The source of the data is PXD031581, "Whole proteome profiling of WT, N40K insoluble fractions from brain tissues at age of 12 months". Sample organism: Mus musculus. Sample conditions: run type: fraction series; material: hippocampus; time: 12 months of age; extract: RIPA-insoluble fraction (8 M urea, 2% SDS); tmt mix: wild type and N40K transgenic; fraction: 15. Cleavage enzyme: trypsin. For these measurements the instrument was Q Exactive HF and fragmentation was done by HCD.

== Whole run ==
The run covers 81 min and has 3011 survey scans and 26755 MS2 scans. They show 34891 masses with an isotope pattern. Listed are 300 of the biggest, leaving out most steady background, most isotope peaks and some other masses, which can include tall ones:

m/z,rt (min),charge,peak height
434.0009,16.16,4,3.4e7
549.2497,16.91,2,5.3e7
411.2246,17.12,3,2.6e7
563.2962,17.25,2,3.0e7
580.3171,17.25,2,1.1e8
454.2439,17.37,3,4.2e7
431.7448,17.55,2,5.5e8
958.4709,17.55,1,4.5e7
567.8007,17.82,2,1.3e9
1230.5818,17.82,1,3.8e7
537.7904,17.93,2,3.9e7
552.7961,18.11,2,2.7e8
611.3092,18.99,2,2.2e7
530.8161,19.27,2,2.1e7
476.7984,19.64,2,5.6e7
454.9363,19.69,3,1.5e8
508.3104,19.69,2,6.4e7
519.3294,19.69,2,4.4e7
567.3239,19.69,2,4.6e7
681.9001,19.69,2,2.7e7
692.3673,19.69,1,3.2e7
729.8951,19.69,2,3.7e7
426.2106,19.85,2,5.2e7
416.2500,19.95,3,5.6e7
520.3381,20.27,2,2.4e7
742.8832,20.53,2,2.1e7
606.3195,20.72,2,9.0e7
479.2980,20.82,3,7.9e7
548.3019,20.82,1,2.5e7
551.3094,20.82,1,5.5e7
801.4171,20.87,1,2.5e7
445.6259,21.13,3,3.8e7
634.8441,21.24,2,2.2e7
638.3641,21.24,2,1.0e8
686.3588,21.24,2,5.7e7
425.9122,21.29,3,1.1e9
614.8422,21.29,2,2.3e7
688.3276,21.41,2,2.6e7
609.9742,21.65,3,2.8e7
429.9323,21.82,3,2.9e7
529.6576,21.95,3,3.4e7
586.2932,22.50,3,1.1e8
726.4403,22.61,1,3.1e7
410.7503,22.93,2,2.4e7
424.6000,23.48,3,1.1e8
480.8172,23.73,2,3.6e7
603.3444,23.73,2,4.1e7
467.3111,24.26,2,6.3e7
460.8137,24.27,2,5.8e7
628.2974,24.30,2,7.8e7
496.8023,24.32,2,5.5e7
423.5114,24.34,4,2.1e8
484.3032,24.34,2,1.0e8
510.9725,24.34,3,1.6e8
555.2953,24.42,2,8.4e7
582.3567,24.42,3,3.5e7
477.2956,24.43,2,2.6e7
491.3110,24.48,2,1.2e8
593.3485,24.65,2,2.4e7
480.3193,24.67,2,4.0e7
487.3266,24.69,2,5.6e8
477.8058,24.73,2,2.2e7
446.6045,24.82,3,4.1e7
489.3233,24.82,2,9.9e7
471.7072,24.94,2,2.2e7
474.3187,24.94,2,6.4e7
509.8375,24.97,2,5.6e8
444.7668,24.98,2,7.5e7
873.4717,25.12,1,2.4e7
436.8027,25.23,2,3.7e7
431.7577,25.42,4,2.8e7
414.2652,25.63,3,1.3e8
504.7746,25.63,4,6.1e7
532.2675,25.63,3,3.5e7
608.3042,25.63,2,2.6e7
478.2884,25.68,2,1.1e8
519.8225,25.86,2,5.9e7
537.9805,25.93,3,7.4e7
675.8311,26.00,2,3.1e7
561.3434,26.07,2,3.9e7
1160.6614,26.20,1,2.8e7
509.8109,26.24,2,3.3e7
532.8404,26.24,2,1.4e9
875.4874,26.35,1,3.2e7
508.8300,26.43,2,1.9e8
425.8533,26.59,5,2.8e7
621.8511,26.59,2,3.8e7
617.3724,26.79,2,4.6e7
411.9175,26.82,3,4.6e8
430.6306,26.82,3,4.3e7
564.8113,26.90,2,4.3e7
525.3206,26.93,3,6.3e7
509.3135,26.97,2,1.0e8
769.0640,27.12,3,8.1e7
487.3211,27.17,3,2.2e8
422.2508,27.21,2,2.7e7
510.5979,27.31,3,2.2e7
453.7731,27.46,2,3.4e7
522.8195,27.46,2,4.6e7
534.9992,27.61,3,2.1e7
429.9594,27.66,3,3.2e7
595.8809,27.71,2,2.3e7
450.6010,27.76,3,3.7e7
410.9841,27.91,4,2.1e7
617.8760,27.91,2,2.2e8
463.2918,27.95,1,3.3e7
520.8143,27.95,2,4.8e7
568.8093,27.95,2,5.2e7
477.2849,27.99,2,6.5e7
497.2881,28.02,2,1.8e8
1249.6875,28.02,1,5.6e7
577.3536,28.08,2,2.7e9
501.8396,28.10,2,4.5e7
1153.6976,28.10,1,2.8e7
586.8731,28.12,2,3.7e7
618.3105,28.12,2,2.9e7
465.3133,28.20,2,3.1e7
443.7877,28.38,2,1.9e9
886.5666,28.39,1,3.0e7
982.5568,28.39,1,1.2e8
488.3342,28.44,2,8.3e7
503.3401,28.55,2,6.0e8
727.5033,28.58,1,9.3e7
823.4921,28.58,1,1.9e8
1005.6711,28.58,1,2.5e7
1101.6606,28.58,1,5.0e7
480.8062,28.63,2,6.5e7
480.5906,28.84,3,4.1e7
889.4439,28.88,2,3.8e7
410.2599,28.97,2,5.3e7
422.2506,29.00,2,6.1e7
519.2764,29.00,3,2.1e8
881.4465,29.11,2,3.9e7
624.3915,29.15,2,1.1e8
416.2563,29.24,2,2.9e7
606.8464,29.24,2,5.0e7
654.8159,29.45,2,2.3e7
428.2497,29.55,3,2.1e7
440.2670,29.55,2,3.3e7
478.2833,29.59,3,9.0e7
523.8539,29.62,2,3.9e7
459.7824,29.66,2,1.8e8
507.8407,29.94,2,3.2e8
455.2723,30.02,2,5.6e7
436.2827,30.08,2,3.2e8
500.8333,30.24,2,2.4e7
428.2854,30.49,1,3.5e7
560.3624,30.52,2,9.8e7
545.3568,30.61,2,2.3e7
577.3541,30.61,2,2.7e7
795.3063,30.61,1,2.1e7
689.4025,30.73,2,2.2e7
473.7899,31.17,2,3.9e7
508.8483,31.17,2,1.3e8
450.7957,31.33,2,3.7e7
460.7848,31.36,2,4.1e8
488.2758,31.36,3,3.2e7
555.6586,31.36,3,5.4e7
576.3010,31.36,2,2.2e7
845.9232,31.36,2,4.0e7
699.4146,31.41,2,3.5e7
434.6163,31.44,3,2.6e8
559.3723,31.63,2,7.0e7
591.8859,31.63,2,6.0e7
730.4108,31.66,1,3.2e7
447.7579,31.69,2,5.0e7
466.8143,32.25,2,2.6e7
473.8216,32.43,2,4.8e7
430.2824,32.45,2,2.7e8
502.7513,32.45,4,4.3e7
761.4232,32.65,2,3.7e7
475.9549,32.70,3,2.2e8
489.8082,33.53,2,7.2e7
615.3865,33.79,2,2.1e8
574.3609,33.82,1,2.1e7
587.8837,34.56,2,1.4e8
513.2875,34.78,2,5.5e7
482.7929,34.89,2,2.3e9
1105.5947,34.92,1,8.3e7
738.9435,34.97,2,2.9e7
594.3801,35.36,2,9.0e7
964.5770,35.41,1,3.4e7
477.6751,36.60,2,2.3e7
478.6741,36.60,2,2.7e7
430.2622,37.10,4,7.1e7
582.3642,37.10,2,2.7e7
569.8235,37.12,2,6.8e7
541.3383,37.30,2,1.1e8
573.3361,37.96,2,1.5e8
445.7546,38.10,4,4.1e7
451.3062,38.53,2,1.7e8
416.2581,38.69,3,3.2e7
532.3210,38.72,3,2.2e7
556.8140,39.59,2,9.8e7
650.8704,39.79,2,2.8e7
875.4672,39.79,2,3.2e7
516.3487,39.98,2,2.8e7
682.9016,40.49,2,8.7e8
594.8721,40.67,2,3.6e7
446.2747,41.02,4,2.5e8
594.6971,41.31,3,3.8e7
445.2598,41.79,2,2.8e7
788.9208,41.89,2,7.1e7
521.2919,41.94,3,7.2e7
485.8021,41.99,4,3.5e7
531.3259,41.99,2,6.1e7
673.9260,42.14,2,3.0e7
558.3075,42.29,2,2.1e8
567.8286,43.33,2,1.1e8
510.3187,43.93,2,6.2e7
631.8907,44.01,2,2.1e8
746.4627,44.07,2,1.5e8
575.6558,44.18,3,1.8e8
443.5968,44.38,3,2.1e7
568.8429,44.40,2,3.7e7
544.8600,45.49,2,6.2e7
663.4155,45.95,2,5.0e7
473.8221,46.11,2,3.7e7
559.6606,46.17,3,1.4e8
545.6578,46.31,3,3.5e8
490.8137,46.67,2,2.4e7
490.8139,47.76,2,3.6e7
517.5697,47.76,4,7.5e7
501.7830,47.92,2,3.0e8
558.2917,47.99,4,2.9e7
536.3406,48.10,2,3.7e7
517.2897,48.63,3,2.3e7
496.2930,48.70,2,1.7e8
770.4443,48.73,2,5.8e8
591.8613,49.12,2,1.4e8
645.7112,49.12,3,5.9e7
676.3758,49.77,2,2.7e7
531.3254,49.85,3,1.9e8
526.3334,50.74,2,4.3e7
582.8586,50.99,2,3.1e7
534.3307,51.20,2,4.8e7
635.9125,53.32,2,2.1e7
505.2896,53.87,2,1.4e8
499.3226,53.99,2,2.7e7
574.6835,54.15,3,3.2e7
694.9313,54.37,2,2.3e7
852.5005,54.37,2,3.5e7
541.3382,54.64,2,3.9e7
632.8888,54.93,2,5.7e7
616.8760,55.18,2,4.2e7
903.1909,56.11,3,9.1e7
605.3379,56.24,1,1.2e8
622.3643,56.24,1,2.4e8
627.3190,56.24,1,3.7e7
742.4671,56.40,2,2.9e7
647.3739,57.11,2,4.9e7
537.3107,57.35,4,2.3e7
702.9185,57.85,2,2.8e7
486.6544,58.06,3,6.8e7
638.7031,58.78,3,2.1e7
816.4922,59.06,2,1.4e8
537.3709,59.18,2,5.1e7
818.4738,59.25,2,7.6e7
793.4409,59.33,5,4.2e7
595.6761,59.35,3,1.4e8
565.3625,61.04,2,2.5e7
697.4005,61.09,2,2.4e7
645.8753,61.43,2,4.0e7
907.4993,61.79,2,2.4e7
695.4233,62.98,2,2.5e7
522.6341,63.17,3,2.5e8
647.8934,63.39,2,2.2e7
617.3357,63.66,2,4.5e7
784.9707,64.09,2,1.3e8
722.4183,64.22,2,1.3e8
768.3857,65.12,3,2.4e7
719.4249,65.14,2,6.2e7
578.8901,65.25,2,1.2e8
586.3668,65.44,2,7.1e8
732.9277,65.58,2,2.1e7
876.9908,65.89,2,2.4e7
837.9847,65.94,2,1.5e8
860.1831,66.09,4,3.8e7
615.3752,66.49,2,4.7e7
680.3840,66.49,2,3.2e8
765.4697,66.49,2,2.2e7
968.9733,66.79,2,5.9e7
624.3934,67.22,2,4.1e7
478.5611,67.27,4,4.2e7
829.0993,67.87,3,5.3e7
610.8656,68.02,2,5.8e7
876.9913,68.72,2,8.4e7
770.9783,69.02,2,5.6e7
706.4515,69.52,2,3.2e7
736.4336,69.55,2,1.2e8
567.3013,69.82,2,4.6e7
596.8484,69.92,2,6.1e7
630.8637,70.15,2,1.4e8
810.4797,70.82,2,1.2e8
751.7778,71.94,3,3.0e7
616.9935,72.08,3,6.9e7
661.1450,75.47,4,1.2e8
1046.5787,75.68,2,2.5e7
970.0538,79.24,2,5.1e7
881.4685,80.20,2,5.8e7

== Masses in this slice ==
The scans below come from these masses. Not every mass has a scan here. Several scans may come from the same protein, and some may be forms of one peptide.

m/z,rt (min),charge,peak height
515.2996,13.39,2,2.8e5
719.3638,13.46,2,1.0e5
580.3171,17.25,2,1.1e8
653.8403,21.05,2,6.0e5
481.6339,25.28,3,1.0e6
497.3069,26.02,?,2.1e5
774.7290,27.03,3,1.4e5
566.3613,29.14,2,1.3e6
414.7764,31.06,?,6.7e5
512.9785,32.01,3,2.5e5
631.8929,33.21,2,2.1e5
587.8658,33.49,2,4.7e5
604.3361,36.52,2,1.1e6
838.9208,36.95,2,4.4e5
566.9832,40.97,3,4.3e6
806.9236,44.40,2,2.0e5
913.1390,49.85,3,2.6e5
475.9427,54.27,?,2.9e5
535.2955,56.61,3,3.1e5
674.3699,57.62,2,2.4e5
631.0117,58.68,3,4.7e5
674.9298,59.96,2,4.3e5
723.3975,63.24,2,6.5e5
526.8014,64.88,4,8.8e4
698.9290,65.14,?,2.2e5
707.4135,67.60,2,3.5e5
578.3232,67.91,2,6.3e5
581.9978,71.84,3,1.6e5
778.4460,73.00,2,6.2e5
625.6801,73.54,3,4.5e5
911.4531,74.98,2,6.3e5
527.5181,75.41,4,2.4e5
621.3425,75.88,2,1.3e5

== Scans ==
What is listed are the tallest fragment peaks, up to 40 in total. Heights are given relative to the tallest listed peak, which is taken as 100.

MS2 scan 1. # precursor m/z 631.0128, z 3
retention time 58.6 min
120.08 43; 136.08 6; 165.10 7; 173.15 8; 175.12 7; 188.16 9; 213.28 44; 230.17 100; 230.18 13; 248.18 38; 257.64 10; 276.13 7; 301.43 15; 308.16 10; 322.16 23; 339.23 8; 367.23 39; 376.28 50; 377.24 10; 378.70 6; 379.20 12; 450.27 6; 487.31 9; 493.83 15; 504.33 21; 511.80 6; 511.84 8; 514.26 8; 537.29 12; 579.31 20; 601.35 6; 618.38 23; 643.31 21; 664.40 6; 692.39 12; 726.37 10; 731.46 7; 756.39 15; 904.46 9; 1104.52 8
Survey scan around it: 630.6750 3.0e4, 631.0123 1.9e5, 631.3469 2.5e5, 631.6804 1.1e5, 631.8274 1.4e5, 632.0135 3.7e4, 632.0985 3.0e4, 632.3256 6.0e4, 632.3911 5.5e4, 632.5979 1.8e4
Top hit: (tmt)-HM(ox)ELFQELNQK(tmt) [99%]
Protein: Adhesion G protein-coupled receptor B3 (Adgrb3, Q80ZF8)
Ions assigned: y1 (376.28) | y2 (504.33) | y3 (618.38) | y4 (731.46) | b1 (367.23) | b2 (514.26) | b2^2+ (257.64) | b3 (643.31) | b3^2+ (322.16) | b4 (756.39) | b4^2+ (378.70) | y2-NH3 (487.31) | y3-NH3 (601.35) | b2-CH4SO (450.27) | b3-CH4SO (579.31) | b4-CH4SO (692.39) | a1 (339.23) | int(FQ) (276.13) | imm(F) (120.08) | cleaved tag (230.17)

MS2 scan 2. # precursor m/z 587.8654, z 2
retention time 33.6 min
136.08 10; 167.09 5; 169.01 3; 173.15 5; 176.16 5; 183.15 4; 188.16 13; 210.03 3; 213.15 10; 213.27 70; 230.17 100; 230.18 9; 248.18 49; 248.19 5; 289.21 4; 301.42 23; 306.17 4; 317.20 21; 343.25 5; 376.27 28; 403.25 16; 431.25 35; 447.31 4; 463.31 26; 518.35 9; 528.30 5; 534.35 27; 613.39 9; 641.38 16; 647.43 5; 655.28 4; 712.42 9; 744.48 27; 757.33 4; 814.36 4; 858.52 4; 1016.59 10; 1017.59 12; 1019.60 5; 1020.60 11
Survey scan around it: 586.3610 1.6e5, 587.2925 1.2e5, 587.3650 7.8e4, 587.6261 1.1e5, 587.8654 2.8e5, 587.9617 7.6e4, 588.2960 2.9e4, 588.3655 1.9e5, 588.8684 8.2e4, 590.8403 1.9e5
Top hit: (tmt)-SNPLASK(tmt) [99%]
Protein: WD repeat and FYVE domain-containing protein 3 (Wdfy3, Q6VNB8) (or a close relative)
Ions assigned: y1 (376.27) | y2 (463.31) | y3 (534.35) | y4 (647.43) | y5 (744.48) | y6 (858.52) | b1 (317.20) | b2 (431.25) | b3 (528.30) | b4 (641.38) | b5 (712.42) | a1 (289.21) | a2 (403.25) | a4 (613.39) | cleaved tag (230.17)

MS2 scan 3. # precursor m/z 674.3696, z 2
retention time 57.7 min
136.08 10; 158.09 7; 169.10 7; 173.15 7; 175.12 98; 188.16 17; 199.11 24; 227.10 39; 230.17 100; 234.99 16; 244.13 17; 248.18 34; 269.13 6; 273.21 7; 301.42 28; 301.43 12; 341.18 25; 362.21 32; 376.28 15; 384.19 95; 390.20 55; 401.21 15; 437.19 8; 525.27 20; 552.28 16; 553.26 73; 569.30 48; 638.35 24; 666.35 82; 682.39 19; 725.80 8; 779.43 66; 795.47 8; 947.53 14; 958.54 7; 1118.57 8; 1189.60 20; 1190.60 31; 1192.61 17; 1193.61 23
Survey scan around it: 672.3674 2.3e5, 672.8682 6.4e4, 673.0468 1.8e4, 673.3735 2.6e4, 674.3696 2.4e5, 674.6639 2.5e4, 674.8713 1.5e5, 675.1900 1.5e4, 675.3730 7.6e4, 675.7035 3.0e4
Top hit: (tmt)-C(cam)YLLPAPER [99%]
Protein: RING finger protein 112 (Rnf112, Q96DY5)
Ions assigned: y1 (175.12) | y3 (401.21) | y5 (569.30) | y6 (682.39) | y7 (795.47) | y8 (958.54) | b1 (390.20) | b2 (553.26) | b3 (666.35) | b4 (779.43) | b6 (947.53) | y1-NH3 (158.09) | y3-NH3 (384.19) | y5-NH3 (552.28) | a1 (362.21) | a2 (525.27) | a3 (638.35) | int(PA) (169.10) | int(PE-CO) (199.11) | int(PE) (227.10) | imm(Y) (136.08) | cleaved tag (230.17)

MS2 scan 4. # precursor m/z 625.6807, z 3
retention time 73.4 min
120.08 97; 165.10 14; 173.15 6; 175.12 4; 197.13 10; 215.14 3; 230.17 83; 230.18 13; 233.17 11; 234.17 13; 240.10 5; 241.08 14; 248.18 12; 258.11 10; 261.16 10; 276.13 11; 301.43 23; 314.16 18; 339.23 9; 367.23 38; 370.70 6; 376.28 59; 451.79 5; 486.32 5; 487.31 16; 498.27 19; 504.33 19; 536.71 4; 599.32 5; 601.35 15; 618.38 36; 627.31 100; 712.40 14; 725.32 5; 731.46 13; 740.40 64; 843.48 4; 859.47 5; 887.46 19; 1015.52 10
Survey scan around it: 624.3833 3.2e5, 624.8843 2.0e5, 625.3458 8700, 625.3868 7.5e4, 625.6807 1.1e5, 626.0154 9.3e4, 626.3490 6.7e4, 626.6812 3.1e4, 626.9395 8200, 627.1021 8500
Compared with scan 1, this peptide measures about 16.00 Da lighter. Shared peaks include scan 1's b1, y1, y2, y3 and y4. Shifted by that mass, divided by the ion's charge: scan 1's b2 to 498.27, b3 to 627.31, b3^2+ to 314.16, b4 to 740.40, b4^2+ to 370.70.
Top hit: (tmt)-HMELFQELNQK(tmt) [99%]
Protein: Adhesion G protein-coupled receptor B3 (Adgrb3, Q80ZF8)
Ions assigned: y1 (376.28) | y2 (504.33) | y3 (618.38) | y4 (731.46) | b1 (367.23) | b2 (498.27) | b3 (627.31) | b3^2+ (314.16) | b4 (740.40) | b4^2+ (370.70) | b5 (887.46) | b6 (1015.52) | y2-H2O (486.32) | y2-NH3 (487.31) | y3-NH3 (601.35) | y5-NH3 (843.48) | a1 (339.23) | a3 (599.32) | a4 (712.40) | a5 (859.47) | int(LF-CO) (233.17) | int(QE-H2O) (240.10) | int(QE) (258.11) | int(LF) (261.16) | int(FQ) (276.13) | imm(F) (120.08) | cleaved tag (230.17)

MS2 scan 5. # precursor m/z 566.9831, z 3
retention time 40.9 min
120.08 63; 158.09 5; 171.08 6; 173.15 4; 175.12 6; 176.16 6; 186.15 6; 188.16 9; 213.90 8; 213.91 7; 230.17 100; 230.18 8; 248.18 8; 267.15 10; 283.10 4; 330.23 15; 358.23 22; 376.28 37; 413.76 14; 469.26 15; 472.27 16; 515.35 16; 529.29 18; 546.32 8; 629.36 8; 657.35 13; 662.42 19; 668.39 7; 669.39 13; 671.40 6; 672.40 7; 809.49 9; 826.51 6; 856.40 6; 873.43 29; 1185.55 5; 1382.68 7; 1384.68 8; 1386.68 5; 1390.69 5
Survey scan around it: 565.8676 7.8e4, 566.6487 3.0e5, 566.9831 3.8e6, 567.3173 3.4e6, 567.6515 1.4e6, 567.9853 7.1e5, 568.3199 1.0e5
Top hit: (tmt)-QNGQTDFFRK(tmt) [99%]
Protein: Tenascin-R (Tnr, Q8BYI9)
Ions assigned: y1 (376.28) | y4 (826.51) | y4^2+ (413.76) | b1 (358.23) | b2 (472.27) | b3 (529.29) | b4 (657.35) | b6 (873.43) | y2-NH3 (515.35) | y3-NH3 (662.42) | y4-NH3 (809.49) | b6-NH3 (856.40) | a1 (330.23) | a4 (629.36) | imm(F) (120.08) | cleaved tag (230.17)

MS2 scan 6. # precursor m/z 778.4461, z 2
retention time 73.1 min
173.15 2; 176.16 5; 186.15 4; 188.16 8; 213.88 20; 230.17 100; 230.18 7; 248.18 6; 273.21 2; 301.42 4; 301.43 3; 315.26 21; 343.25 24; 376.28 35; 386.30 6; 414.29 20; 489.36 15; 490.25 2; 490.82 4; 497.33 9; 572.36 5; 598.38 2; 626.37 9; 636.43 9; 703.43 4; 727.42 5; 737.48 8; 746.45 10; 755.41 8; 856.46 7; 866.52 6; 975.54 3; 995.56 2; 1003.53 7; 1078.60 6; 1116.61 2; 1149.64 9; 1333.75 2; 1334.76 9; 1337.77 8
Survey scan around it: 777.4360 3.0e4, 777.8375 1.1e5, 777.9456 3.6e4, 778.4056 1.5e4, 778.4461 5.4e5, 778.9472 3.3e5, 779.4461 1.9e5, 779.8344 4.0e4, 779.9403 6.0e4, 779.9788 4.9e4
Top hit: (tmt)-LAM(ox)EETFLK(tmt) [99%]
Protein: Atlastin-1 (Atl1, Q8BH66)
Ions assigned: y1 (376.28) | y2 (489.36) | y3 (636.43) | y4 (737.48) | y5 (866.52) | y6 (995.56) | b1 (343.25) | b2 (414.29) | y7-CH4SO (1078.60) | y8-CH4SO (1149.64) | b3-CH4SO (497.33) | b4-CH4SO (626.37) | b5-CH4SO (755.41) | b6-CH4SO (856.46) | b7-CH4SO (1003.53) | b8-CH4SO (1116.61) | a1 (315.26) | a2 (386.30) | precursor-CH4SO^2+ (746.45) | cleaved tag (230.17)

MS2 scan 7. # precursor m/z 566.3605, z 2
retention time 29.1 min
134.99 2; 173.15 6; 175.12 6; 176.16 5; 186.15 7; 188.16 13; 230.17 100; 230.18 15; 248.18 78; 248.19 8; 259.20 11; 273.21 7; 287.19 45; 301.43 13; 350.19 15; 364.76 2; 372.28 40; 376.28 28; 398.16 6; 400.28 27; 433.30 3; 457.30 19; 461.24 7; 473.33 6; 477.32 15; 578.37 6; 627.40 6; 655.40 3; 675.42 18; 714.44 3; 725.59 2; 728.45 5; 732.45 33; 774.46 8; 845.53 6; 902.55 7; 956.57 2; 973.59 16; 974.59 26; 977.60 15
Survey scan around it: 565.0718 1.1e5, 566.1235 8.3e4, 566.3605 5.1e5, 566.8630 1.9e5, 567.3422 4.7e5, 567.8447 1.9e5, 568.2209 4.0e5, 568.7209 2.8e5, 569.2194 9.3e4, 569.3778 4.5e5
Top hit: (tmt)-GIGPTTK(tmt) [99%]
Protein: Tenascin-R (Tnr, Q8BYI9)
Ions assigned: y1 (376.28) | y2 (477.32) | y3 (578.37) | y4 (675.42) | y5 (732.45) | y6 (845.53) | b1 (287.19) | b2 (400.28) | b3 (457.30) | b5 (655.40) | y5-H2O (714.44) | a1 (259.20) | a2 (372.28) | a5 (627.40) | cleaved tag (230.17)

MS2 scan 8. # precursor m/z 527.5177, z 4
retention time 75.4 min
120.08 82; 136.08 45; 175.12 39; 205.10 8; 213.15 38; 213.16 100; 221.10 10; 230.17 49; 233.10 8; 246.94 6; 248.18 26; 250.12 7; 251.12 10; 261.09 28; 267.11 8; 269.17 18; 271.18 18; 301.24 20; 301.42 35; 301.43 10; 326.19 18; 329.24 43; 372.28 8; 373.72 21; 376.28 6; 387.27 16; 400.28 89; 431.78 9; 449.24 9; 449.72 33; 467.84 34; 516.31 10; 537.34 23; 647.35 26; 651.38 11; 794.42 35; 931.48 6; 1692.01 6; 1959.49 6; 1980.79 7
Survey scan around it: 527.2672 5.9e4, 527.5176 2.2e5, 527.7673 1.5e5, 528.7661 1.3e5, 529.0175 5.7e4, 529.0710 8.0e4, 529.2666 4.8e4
Top hit: (tmt)-VAHNYTMEHFMEVIR as its M+1 isotope [99%]
Protein: Kelch-like 5 (Klhl5, Q6PFE1)
Ions assigned: y1 (175.12) | y3 (387.27) | y4 (516.31) | y5 (647.35) | y6 (794.42) | y7 (931.48) | b1 (329.24) | b2 (400.28) | b3 (537.34) | b3^2+ (269.17) | b4 (651.38) | b4^2+ (326.19) | y2-NH3 (271.18) | b6-H2O^2+ (449.24) | a1 (301.24) | a2 (372.28) | int(TM-CO) (205.10) | int(VI) (213.16) | int(TM) (233.10) | int(ME) (261.09) | int(EH) (267.11) | imm(F) (120.08) | imm(Y) (136.08) | cleaved tag (230.17)

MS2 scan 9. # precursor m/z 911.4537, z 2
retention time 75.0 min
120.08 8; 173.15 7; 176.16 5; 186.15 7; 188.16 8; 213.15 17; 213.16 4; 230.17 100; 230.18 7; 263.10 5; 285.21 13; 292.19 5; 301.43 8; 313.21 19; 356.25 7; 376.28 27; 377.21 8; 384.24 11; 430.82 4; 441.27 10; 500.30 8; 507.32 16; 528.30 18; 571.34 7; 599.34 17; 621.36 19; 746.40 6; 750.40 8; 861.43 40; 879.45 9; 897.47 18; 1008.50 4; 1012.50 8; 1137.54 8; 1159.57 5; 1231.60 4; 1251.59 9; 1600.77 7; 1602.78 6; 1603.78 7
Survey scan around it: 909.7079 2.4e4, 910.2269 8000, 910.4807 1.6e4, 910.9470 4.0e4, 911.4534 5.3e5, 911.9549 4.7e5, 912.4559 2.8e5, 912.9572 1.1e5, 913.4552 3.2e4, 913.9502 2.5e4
Top hit: (tmt)-M(ox)AGSAFDFENMK(tmt) [99%]
Protein: Rab GDP dissociation inhibitor alpha (Gdi1, P50396)
Ions assigned: y1 (376.28) | y2 (507.32) | y3 (621.36) | y4 (750.40) | y5 (897.47) | y6 (1012.50) | y7 (1159.57) | b1 (377.21) | y5-H2O (879.45) | b2-CH4SO (384.24) | b3-CH4SO (441.27) | b4-CH4SO (528.30) | b5-CH4SO (599.34) | b6-CH4SO (746.40) | b7-CH4SO (861.43) | b8-CH4SO (1008.50) | b9-CH4SO (1137.54) | b10-CH4SO (1251.59) | imm(F) (120.08) | cleaved tag (230.17)

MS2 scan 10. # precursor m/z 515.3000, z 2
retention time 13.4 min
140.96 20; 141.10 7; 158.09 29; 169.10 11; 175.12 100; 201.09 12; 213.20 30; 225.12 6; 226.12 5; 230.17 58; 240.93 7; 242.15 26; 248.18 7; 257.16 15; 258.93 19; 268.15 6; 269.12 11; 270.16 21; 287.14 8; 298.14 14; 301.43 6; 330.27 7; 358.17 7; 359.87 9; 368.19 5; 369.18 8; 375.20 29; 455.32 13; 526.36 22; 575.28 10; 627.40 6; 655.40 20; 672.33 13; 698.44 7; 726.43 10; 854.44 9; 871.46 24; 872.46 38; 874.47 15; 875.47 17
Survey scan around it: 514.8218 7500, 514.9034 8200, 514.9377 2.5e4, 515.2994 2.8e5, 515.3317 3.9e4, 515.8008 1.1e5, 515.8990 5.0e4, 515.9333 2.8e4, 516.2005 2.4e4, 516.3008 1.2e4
Top hit: K(tmt)PAEAER [80%] / (tmt)-KPAEAER [5%]
Protein: Flotillin-1 (Flot1, O08917)
Ions assigned, assuming the first: y1 (175.12) | y3 (375.20) | y5 (575.28) | y6 (672.33) | b2 (455.32) | b3 (526.36) | b4 (655.40) | b5 (726.43) | y1-NH3 (158.09) | y2-NH3 (287.14) | y3-NH3 (358.17) | a1 (330.27) | a4 (627.40) | a5 (698.44) | int(PAE) (298.14) | int(PAEA) (369.18) | cleaved tag (230.17)

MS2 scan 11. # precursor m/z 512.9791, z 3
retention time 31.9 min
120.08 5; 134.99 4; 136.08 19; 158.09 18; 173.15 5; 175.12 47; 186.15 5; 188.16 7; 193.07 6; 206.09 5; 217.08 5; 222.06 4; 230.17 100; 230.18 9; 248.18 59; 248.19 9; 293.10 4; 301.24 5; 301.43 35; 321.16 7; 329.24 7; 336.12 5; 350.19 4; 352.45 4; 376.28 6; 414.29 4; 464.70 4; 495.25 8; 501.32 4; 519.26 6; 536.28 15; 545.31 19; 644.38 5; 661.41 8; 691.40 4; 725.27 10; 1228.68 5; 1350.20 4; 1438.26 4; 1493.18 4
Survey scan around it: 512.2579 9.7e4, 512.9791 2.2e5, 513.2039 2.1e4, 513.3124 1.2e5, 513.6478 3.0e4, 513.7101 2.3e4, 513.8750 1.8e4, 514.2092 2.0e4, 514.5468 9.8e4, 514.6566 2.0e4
Top hit: (tmt)-VSEVK(tmt)PTYR [85%]
Protein: Transcriptional activator protein Pur-alpha (Pura, P42669)
Ions assigned: y1 (175.12) | y4 (536.28) | b1 (329.24) | b3 (545.31) | b4 (644.38) | b5^2+ (501.32) | y1-NH3 (158.09) | y2-NH3 (321.16) | y4-NH3 (519.26) | a1 (301.24) | imm(Y) (136.08) | cleaved tag (230.17)

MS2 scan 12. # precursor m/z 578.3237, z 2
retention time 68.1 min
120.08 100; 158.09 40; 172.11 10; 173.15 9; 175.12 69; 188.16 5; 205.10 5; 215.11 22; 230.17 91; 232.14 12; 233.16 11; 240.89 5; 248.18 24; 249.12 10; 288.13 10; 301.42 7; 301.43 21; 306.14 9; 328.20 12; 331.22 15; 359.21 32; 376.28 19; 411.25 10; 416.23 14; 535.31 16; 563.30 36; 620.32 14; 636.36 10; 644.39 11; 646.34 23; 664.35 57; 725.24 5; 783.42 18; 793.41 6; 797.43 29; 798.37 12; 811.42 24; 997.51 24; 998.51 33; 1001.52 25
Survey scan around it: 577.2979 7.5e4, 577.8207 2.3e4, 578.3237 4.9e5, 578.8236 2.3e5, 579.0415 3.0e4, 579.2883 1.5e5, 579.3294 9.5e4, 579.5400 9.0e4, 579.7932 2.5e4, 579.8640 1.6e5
Top hit: (tmt)-EGFTFLGR [99%]
Protein: Roundabout homolog 2 (Robo2, Q7TPD3)
Ions assigned: y1 (175.12) | y2 (232.14) | y7 (797.43) | b1 (359.21) | b2 (416.23) | b3 (563.30) | b4 (664.35) | b5 (811.42) | y1-NH3 (158.09) | y2-NH3 (215.11) | y3-NH3 (328.20) | b4-H2O (646.34) | b5-H2O (793.41) | a1 (331.22) | a3 (535.31) | a4 (636.36) | a5 (783.42) | int(GF) (205.10) | int(FT) (249.12) | int(GFT-H2O) (288.13) | int(GFT) (306.14) | imm(F) (120.08) | cleaved tag (230.17)

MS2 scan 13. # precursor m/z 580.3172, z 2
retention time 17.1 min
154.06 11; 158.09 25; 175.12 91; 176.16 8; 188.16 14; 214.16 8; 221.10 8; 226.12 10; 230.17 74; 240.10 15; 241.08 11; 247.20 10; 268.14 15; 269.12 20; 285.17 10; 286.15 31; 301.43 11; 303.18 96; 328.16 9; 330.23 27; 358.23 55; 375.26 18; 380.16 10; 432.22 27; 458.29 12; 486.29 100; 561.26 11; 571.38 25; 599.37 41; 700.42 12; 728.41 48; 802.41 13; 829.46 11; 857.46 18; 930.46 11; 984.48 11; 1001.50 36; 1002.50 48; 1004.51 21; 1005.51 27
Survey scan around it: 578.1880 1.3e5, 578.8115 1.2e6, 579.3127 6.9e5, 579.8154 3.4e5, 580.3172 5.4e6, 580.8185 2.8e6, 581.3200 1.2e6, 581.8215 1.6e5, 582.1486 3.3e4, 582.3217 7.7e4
Top hit: (tmt)-QQIEEQR [50%] / (tmt)-QQLEEQR [50%]
Protein: Flotillin-1 (Flot1, O08917) (or a close relative)
Ions assigned, assuming the first: y1 (175.12) | y2 (303.18) | y3 (432.22) | y4 (561.26) | y6 (802.41) | b1 (358.23) | b2 (486.29) | b3 (599.37) | b4 (728.41) | b5 (857.46) | y1-NH3 (158.09) | y2-H2O (285.17) | y2-NH3 (286.15) | a1 (330.23) | a2 (458.29) | a3 (571.38) | a4 (700.42) | a5 (829.46) | cleaved tag (230.17)

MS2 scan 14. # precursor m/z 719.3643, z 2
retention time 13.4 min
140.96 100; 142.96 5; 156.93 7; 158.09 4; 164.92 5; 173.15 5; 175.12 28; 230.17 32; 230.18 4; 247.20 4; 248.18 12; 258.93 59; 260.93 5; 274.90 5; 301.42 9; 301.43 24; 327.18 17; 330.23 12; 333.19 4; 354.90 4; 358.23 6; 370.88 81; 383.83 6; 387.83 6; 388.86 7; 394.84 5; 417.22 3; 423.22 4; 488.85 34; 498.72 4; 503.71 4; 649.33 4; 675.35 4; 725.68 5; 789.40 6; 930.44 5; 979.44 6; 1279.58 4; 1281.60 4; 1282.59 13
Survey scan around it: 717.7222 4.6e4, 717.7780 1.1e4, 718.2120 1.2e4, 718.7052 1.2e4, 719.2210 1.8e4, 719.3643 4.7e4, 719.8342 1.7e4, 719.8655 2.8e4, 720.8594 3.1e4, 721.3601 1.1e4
Top hit: (tmt)-QTSENSQTSAR [90%]
Protein: Nuclear receptor coactivator 4 (Ncoa4, Q5U4H9)
Ions assigned: y1 (175.12) | y3 (333.19) | y6 (649.33) | y9 (979.44) | b1 (358.23) | b4 (675.35) | b5 (789.40) | y1-NH3 (158.09) | a1 (330.23) | cleaved tag (230.17)

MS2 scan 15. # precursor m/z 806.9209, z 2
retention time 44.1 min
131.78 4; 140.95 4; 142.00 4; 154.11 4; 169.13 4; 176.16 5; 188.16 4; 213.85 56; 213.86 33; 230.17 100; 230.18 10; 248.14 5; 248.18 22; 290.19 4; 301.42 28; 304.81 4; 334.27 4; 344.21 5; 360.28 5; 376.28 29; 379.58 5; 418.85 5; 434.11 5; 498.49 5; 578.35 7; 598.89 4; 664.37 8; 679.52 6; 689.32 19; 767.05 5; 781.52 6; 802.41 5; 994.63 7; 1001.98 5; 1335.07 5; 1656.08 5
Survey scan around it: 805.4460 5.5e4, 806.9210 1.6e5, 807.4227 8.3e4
Top hit: (tmt)-NC(cam)GQLFC(cam)QK(tmt) [85%]
Protein: WD repeat and FYVE domain-containing protein 3 (Wdfy3, Q6VNB8)
Ions assigned: y1 (376.28) | y3 (664.37) | b1 (344.21) | b4 (689.32) | b5 (802.41) | cleaved tag (230.17)

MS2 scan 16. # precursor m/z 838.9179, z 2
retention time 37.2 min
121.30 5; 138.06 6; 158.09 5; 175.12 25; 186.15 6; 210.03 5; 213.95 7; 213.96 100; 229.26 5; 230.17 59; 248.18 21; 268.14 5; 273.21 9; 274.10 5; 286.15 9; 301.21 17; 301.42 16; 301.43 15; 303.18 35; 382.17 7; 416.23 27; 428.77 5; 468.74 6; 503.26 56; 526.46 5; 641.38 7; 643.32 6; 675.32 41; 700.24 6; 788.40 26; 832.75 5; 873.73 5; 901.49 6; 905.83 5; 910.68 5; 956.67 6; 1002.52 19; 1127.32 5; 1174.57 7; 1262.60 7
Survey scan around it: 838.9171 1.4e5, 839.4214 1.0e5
Top hit: (tmt)-ADGSDLISADAEQR [99%]
Protein: Isoform 3 of PEX5-related protein (Pex5l, Q8C437-3) (or a close relative)
Ions assigned: y1 (175.12) | y2 (303.18) | y4 (503.26) | y9 (1002.52) | b1 (301.21) | b2 (416.23) | b5 (675.32) | b6 (788.40) | b7 (901.49) | b10 (1174.57) | y1-NH3 (158.09) | y2-NH3 (286.15) | a1 (273.21) | int(SAD) (274.10) | cleaved tag (230.17)

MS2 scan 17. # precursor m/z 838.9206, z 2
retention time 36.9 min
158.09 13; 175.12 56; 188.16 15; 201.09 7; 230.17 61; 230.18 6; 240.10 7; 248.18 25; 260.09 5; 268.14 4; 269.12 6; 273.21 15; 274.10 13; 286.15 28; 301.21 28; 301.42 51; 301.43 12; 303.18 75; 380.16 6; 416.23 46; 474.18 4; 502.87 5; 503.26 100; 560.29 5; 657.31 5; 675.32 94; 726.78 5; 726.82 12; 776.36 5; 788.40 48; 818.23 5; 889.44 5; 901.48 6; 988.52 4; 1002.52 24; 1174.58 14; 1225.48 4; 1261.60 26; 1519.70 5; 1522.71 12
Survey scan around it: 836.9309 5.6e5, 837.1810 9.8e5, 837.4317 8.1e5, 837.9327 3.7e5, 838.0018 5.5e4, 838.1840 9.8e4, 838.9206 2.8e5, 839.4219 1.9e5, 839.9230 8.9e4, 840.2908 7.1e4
Same precursor as scan 16 and at about the same time. Recurring here: scan 16's b5, b6, b7, b10, y1, y2, y4 and y9.
Top hit: (tmt)-ADGSDLISADAEQR [99%]
Protein: Isoform 3 of PEX5-related protein (Pex5l, Q8C437-3) (or a close relative)
Ions assigned: y1 (175.12) | y2 (303.18) | y4 (503.26) | y7 (776.36) | y8 (889.44) | y9 (1002.52) | y12 (1261.60) | b1 (301.21) | b2 (416.23) | b4 (560.29) | b5 (675.32) | b6 (788.40) | b7 (901.48) | b8 (988.52) | b10 (1174.58) | y1-NH3 (158.09) | y2-NH3 (286.15) | b5-H2O (657.31) | a1 (273.21) | int(AE) (201.09) | int(DGS) (260.09) | int(SAD) (274.10) | cleaved tag (230.17)

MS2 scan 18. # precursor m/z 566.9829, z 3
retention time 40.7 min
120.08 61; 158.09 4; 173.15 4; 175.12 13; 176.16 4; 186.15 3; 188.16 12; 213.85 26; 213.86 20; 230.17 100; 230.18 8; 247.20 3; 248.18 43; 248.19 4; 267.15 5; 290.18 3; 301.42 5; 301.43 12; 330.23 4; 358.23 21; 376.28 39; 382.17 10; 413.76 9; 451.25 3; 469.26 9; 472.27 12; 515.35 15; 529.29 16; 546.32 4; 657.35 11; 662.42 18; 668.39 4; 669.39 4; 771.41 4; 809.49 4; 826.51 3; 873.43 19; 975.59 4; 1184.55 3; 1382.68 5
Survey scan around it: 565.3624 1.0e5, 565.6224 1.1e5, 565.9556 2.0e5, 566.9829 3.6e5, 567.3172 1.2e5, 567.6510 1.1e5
The same precursor as scan 5 and at about the same time. Shared peaks include that scan's b1, b2, b3, b4, b6, y1, y4 and y4^2+.
Top hit: (tmt)-QNGQTDFFRK(tmt) [99%]
Protein: Tenascin-R (Tnr, Q8BYI9)
Ions assigned: y1 (376.28) | y4 (826.51) | y4^2+ (413.76) | b1 (358.23) | b2 (472.27) | b3 (529.29) | b4 (657.35) | b6 (873.43) | y2-NH3 (515.35) | y3-NH3 (662.42) | y4-NH3 (809.49) | a1 (330.23) | int(FFR) (451.25) | imm(F) (120.08) | cleaved tag (230.17)

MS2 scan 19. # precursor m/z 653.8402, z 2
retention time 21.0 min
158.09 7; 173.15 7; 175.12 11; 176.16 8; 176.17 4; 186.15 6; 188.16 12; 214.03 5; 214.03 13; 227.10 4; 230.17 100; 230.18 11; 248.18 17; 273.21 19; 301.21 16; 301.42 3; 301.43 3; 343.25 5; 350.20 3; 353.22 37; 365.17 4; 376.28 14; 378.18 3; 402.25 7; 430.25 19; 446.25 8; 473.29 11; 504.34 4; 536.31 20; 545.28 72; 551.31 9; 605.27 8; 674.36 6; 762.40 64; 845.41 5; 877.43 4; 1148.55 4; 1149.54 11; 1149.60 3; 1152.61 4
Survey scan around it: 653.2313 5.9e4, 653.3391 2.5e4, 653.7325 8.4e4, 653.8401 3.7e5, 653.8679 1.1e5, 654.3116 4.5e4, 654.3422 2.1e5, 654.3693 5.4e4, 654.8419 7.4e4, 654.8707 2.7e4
Top hit: (tmt)-AEDPEC(cam)K(tmt) [98%]
Protein: RNA-binding motif protein, X-linked 2 (Rbmx2, Q8R0F5)
Ions assigned: y1 (376.28) | y2 (536.31) | y4 (762.40) | y5 (877.43) | b1 (301.21) | b2 (430.25) | b3 (545.28) | a1 (273.21) | a2 (402.25) | int(PE) (227.10) | cleaved tag (230.17)

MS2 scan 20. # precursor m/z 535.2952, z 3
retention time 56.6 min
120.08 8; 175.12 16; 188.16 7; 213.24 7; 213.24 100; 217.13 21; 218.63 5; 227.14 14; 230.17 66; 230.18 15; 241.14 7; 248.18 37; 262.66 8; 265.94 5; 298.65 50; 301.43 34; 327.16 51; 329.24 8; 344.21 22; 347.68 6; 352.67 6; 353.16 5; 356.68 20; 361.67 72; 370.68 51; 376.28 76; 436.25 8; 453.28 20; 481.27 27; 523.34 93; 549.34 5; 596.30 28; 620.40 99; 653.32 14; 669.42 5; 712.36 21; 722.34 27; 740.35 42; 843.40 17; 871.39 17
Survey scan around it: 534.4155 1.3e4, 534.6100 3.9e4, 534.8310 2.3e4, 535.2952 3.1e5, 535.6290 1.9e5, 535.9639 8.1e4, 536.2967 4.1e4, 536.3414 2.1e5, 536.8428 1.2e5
Top hit: (tmt)-NHN(deam)GSMLPFK(tmt) [99%]
Protein: 1-acyl-sn-glycerol-3-phosphate acyltransferase alpha (Agpat1, O35083)
Ions assigned: y1 (376.28) | y2 (523.34) | y3 (620.40) | b1 (344.21) | b2 (481.27) | b2^2+ (241.14) | b3 (596.30) | b3^2+ (298.65) | b4 (653.32) | b4^2+ (327.16) | b5 (740.35) | b5^2+ (370.68) | b6 (871.39) | b5-H2O (722.34) | b5-H2O^2+ (361.67) | a2 (453.28) | a5 (712.36) | a6 (843.40) | imm(F) (120.08) | cleaved tag (230.17)

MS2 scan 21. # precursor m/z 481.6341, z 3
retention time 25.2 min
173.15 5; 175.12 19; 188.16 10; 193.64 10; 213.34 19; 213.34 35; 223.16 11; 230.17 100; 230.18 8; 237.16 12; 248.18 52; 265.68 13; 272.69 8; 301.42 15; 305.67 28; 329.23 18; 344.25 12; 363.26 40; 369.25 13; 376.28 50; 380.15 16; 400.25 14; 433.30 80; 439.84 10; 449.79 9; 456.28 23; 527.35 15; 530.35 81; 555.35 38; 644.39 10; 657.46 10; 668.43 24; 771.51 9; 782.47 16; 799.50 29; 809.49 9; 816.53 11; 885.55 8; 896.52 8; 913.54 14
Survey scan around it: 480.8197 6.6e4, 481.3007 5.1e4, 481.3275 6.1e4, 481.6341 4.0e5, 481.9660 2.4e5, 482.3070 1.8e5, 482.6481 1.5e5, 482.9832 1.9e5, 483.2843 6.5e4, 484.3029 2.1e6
Top hit: (tmt)-RSVLNNPGK(tmt) [99%]
Protein: Voltage-dependent L-type calcium channel subunit beta-3 (Cacnb3, P54285)
Ions assigned: y1 (376.28) | y2 (433.30) | y3 (530.35) | y3^2+ (265.68) | y4 (644.39) | b1^2+ (193.64) | b2^2+ (237.16) | b5 (799.50) | b5^2+ (400.25) | b6 (913.54) | b2-NH3 (456.28) | b3-NH3 (555.35) | b4-NH3 (668.43) | b5-NH3 (782.47) | b6-NH3 (896.52) | a5 (771.51) | a6 (885.55) | cleaved tag (230.17)

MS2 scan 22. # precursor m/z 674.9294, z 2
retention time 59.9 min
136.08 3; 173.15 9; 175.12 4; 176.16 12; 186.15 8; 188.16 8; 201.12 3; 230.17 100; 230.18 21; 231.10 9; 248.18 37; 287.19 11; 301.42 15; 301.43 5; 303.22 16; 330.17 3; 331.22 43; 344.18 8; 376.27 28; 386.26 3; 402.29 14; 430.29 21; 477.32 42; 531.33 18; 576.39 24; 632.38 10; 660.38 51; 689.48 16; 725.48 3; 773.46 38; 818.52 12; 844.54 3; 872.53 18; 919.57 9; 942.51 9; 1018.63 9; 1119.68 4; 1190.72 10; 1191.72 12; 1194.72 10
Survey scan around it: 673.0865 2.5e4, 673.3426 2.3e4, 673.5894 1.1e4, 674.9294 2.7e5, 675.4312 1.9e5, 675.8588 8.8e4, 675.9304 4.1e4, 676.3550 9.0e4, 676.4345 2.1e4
Top hit: (tmt)-TVTELVTK(tmt) [99%]
Protein: pre-rRNA 2'-O-ribose RNA methyltransferase FTSJ3 (Ftsj3, Q9DBE9)
Ions assigned: y1 (376.27) | y2 (477.32) | y3 (576.39) | y4 (689.48) | y5 (818.52) | y6 (919.57) | y7 (1018.63) | b1 (331.22) | b2 (430.29) | b3 (531.33) | b4 (660.38) | b5 (773.46) | b6 (872.53) | a1 (303.22) | a2 (402.29) | a4 (632.38) | a6 (844.54) | int(VT) (201.12) | int(TE) (231.10) | int(VTE) (330.17) | int(TEL) (344.18) | cleaved tag (230.17)

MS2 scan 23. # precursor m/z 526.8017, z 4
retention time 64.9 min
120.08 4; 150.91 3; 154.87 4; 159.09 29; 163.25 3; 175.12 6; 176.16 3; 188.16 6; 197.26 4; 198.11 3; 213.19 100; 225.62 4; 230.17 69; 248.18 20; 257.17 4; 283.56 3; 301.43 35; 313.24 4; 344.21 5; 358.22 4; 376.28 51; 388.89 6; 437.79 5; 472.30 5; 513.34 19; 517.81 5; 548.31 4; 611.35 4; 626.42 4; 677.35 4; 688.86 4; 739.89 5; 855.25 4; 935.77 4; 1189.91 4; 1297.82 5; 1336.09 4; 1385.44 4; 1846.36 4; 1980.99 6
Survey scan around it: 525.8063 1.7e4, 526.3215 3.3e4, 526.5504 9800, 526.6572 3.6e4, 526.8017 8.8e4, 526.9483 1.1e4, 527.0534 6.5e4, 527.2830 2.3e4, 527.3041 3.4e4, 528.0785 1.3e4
Top hit: (tmt)-NFGEK(tmt)WEEIHK(tmt) [99%]
Protein: Sortilin (Sort1, Q6PHU5)
Ions assigned: y1 (376.28) | y2 (513.34) | y2^2+ (257.17) | y3 (626.42) | b1 (344.21) | b3 (548.31) | b4 (677.35) | b5^2+ (517.81) | b8^2+ (739.89) | imm(F) (120.08) | imm(W) (159.09) | cleaved tag (230.17)

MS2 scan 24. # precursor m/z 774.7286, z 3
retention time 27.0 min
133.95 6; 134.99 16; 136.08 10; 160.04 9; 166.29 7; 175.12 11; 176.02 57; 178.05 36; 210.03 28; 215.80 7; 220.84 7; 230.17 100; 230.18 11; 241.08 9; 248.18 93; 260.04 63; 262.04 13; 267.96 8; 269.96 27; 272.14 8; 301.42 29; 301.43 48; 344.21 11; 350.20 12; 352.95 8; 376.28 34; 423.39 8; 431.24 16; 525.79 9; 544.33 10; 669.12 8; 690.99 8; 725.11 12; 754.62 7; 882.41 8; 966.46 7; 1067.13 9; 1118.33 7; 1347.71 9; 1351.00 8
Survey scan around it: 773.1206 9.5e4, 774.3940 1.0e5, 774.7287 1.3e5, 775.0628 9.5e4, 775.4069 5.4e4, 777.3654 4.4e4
Top hit: not identified

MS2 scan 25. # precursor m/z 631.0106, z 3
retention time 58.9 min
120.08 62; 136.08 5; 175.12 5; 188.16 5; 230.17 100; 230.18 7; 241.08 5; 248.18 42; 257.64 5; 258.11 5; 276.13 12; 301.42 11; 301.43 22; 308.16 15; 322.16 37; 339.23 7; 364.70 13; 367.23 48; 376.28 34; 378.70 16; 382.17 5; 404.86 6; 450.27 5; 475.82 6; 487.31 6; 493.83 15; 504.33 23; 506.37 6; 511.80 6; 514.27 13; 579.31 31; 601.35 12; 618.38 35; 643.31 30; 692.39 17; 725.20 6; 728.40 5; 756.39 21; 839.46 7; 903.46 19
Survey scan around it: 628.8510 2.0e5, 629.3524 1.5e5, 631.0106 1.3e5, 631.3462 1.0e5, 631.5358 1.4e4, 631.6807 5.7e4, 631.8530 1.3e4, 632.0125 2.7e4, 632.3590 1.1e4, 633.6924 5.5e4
Same precursor as scan 1 and at about the same time. Recurring here: that scan's b2^2+, b3, b3^2+, b4, b4^2+, y1, y2 and y3.
Top hit: (tmt)-HM(ox)ELFQELNQK(tmt) [99%]
Protein: Adhesion G protein-coupled receptor B3 (Adgrb3, Q80ZF8)
Ions assigned: y1 (376.28) | y2 (504.33) | y3 (618.38) | b1 (367.23) | b2 (514.27) | b2^2+ (257.64) | b3 (643.31) | b3^2+ (322.16) | b4 (756.39) | b4^2+ (378.70) | b5 (903.46) | y2-NH3 (487.31) | y3-NH3 (601.35) | b2-CH4SO (450.27) | b3-CH4SO (579.31) | b4-CH4SO (692.39) | b5-CH4SO (839.46) | a1 (339.23) | a4 (728.40) | int(QE) (258.11) | int(FQ) (276.13) | imm(F) (120.08) | cleaved tag (230.17)

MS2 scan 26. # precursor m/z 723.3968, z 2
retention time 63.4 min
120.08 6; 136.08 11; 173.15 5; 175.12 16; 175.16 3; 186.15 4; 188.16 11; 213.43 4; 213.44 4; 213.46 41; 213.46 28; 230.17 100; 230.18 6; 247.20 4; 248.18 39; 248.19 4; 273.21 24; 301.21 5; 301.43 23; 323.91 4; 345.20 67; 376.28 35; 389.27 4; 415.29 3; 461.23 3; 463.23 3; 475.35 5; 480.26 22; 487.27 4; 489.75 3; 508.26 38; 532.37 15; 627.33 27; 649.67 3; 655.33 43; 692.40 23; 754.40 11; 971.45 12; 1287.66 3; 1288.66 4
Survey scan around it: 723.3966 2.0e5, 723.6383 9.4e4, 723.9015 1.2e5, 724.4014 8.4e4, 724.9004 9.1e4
Top hit: (tmt)-DYFVC(cam)GVK(tmt) [99%]
Protein: UV radiation resistance-associated protein (Uvrag, Q8K245)
Ions assigned: y1 (376.28) | y2 (475.35) | y3 (532.37) | y4 (692.40) | b1 (345.20) | b2 (508.26) | b3 (655.33) | b4 (754.40) | b6 (971.45) | a2 (480.26) | a3 (627.33) | imm(F) (120.08) | imm(Y) (136.08) | cleaved tag (230.17)

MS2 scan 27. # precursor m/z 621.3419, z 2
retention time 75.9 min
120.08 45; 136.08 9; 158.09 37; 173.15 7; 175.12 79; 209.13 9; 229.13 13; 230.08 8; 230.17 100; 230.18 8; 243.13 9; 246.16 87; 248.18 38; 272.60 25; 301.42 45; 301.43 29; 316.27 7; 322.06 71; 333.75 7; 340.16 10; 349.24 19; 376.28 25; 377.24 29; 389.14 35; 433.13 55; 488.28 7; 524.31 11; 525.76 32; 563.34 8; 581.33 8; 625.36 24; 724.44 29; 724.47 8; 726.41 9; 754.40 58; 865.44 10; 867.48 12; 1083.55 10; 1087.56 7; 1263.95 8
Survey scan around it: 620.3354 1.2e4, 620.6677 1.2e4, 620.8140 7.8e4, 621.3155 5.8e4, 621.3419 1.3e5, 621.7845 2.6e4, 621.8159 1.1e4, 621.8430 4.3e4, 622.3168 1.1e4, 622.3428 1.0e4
Top hit: (tmt)-FFTELEAR [99%]
Protein: Rho guanine nucleotide exchange factor 26 (Arhgef26, D3YYY8)
Ions assigned: y1 (175.12) | y2 (246.16) | y4 (488.28) | y7 (865.44) | b1 (377.24) | b2 (524.31) | b3 (625.36) | b4 (754.40) | b5 (867.48) | y1-NH3 (158.09) | y2-NH3 (229.13) | a1 (349.24) | a4 (726.41) | int(EL) (243.13) | imm(F) (120.08) | cleaved tag (230.17)

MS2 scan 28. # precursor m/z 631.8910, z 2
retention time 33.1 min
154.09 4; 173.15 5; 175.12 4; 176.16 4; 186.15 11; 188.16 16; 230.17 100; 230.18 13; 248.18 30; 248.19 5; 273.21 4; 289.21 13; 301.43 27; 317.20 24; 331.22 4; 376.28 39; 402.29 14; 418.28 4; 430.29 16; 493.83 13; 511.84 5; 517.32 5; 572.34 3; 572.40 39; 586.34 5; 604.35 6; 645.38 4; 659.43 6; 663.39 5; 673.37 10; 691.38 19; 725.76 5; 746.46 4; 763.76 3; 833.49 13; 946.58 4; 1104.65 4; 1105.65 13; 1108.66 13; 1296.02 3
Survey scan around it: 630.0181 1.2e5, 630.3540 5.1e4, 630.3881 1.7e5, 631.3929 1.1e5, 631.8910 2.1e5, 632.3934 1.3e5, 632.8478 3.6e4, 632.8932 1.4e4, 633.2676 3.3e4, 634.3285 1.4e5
Top hit: (tmt)-SLSSSPVK(tmt) [99%]
Protein: Cdc42 effector protein 4 (Cdc42ep4, Q9JM96)
Ions assigned: y1 (376.28) | y3 (572.40) | y4 (659.43) | y5 (746.46) | y6 (833.49) | y7 (946.58) | b1 (317.20) | b2 (430.29) | b3 (517.32) | b4 (604.35) | b5 (691.38) | b4-H2O (586.34) | b5-H2O (673.37) | a1 (289.21) | a2 (402.29) | a5 (663.39) | cleaved tag (230.17)

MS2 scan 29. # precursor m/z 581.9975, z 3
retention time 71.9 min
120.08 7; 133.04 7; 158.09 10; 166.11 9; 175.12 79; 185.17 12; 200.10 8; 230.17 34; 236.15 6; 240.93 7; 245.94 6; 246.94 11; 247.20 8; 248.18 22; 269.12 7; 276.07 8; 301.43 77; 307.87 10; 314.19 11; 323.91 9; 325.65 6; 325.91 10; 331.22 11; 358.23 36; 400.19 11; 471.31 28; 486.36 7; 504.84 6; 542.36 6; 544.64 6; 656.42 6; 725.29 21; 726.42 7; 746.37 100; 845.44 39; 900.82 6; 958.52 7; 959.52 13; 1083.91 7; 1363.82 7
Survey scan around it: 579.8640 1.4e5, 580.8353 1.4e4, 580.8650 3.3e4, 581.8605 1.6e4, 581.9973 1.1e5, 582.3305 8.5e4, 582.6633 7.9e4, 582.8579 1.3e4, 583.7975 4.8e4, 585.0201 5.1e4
Top hit: (tmt)-QLC(cam)DVILVAGDRR [99%]
Protein: Kelch-like 5 (Klhl5, Q6PFE1)
Ions assigned: y1 (175.12) | y2 (331.22) | y2^2+ (166.11) | b1 (358.23) | b2 (471.31) | b4 (746.37) | b5 (845.44) | b6 (958.52) | y1-NH3 (158.09) | y2-NH3 (314.19) | int(C(cam)D) (276.07) | int(AGDR) (400.19) | imm(C(cam)) (133.04) | cleaved tag (230.17)

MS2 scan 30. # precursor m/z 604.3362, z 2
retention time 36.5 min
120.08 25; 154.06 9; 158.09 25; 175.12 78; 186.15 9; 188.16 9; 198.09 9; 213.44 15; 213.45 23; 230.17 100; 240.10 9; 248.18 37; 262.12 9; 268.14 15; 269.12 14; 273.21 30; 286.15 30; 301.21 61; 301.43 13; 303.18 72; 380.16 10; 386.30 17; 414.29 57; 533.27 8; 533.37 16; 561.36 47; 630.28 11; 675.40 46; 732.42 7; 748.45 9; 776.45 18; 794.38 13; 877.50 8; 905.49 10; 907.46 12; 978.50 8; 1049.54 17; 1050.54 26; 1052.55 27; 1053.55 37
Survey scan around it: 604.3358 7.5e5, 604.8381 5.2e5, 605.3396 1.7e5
Top hit: unidentified

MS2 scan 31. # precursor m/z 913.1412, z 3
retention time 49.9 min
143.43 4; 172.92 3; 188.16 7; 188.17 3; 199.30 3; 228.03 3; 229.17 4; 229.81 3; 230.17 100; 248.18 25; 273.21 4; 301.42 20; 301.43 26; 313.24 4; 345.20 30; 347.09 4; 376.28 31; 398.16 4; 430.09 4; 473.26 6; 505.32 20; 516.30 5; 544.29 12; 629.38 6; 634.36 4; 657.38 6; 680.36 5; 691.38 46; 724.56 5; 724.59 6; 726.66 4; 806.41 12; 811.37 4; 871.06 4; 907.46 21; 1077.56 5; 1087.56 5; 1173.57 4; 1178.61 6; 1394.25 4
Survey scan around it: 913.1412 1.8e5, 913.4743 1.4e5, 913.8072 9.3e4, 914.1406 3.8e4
Top hit: (tmt)-DQALK(tmt)DDDAETGLTDGEEK(tmt) [99%]
Protein: Synaptotagmin-1 (Syt1, P46096)
Ions assigned: y1 (376.28) | y2 (505.32) | y3 (634.36) | y4 (691.38) | y5 (806.41) | y6 (907.46) | y8 (1077.56) | y9 (1178.61) | b1 (345.20) | b2 (473.26) | b3 (544.29) | b4 (657.38) | b8^2+ (680.36) | a3 (516.30) | a4 (629.38) | cleaved tag (230.17)

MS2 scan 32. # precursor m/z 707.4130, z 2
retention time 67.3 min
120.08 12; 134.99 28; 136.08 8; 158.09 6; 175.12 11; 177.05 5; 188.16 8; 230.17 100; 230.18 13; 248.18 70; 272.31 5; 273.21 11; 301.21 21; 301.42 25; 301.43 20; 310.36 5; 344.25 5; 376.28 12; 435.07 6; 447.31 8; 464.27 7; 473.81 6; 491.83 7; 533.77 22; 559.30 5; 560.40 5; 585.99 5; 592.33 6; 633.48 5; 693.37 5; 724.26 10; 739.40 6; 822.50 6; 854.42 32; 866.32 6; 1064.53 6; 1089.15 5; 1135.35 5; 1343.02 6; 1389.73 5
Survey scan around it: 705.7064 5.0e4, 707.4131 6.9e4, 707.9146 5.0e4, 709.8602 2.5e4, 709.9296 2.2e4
Top hit: (tmt)-AYQFDIAK(tmt) [99%]
Protein: Roundabout homolog 2 (Robo2, Q7TPD3)
Ions assigned: y1 (376.28) | y2 (447.31) | y3 (560.40) | y5 (822.50) | b1 (301.21) | b2 (464.27) | b3 (592.33) | b4 (739.40) | b5 (854.42) | a1 (273.21) | imm(F) (120.08) | imm(Y) (136.08) | cleaved tag (230.17)

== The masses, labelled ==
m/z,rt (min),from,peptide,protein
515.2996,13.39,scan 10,K(tmt)PAEAER (site uncertain),Flot1
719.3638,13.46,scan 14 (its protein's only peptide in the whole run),(tmt)-QTSENSQTSAR,Ncoa4 (rests on one peptide)
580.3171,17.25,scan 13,(tmt)-QQIEEQR (I or L uncertain),Flot1 (or a close relative)
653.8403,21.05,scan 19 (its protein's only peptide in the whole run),(tmt)-AEDPEC(cam)K(tmt),Rbmx2 (rests on one peptide)
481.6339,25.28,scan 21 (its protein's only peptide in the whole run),(tmt)-RSVLNNPGK(tmt),Cacnb3 (rests on one peptide)
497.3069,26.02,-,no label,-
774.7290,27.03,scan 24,no label,-
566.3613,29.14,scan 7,(tmt)-GIGPTTK(tmt),Tnr
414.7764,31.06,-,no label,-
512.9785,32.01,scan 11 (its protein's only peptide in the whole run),(tmt)-VSEVK(tmt)PTYR,Pura (rests on one peptide)
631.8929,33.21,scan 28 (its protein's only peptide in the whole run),(tmt)-SLSSSPVK(tmt),Cdc42ep4 (rests on one peptide)
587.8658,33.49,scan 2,(tmt)-SNPLASK(tmt),Wdfy3 (or a close relative)
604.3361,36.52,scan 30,no label,-
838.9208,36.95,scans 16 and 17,(tmt)-ADGSDLISADAEQR,Pex5l (or a close relative)
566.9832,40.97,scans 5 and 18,(tmt)-QNGQTDFFRK(tmt),Tnr
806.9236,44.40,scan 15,(tmt)-NC(cam)GQLFC(cam)QK(tmt),Wdfy3
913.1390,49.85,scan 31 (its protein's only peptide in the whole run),(tmt)-DQALK(tmt)DDDAETGLTDGEEK(tmt),Syt1 (rests on one peptide)
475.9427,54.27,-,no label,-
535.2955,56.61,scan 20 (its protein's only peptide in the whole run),(tmt)-NHN(deam)GSMLPFK(tmt),Agpat1 (rests on one peptide)
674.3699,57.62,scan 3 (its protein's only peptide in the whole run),(tmt)-C(cam)YLLPAPER,Rnf112 (rests on one peptide)
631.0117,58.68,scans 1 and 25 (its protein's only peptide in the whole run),(tmt)-HM(ox)ELFQELNQK(tmt),Adgrb3 (rests on one peptide)
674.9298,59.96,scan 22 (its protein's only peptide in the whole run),(tmt)-TVTELVTK(tmt),Ftsj3 (rests on one peptide)
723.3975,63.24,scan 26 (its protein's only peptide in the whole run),(tmt)-DYFVC(cam)GVK(tmt),Uvrag (rests on one peptide)
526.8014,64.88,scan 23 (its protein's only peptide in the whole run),(tmt)-NFGEK(tmt)WEEIHK(tmt),Sort1 (rests on one peptide)
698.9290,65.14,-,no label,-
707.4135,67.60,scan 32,(tmt)-AYQFDIAK(tmt),Robo2
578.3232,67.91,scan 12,(tmt)-EGFTFLGR,Robo2
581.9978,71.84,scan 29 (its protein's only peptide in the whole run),(tmt)-QLC(cam)DVILVAGDRR,Klhl5 (rests on one peptide)
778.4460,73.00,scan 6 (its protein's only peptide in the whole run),(tmt)-LAM(ox)EETFLK(tmt),Atl1 (rests on one peptide)
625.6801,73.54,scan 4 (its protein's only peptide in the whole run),(tmt)-HMELFQELNQK(tmt),Adgrb3 (rests on one peptide)
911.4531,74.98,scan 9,(tmt)-M(ox)AGSAFDFENMK(tmt),Gdi1
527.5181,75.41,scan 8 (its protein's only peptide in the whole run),(tmt)-VAHNYTMEHFMEVIR as its M+1 isotope,Klhl5 (rests on one peptide)
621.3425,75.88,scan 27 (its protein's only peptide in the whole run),(tmt)-FFTELEAR,Arhgef26 (rests on one peptide)

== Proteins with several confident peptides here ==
- Scans 2 and 15: 2 peptides of WD repeat and FYVE domain-containing protein 3 (Wdfy3, Q6VNB8). These scans cover residues 1440-1446 and 3460-3468 of its 3508 residues. 1 of the peptides could also come from a close relative.
- Scans 5, 7 and 18: 2 peptides of Tenascin-R (Tnr, Q8BYI9). These scans cover residues 644-650 and 1184-1193 of its 1358 residues.
- Scans 8 and 29: 2 peptides of Kelch-like 5 (Klhl5, Q6PFE1). These scans cover residues 171-183 and 293-307 of its 708 residues.
- Scans 10 and 13: 2 peptides of Flotillin-1 (Flot1, O08917). These scans cover residues 247-253 and 285-291 of its 428 residues. 1 of the peptides could also come from a close relative.
- Scans 12 and 32: 2 peptides of Roundabout homolog 2 (Robo2, Q7TPD3). These scans cover residues 458-465 and 1178-1185 of its 1470 residues.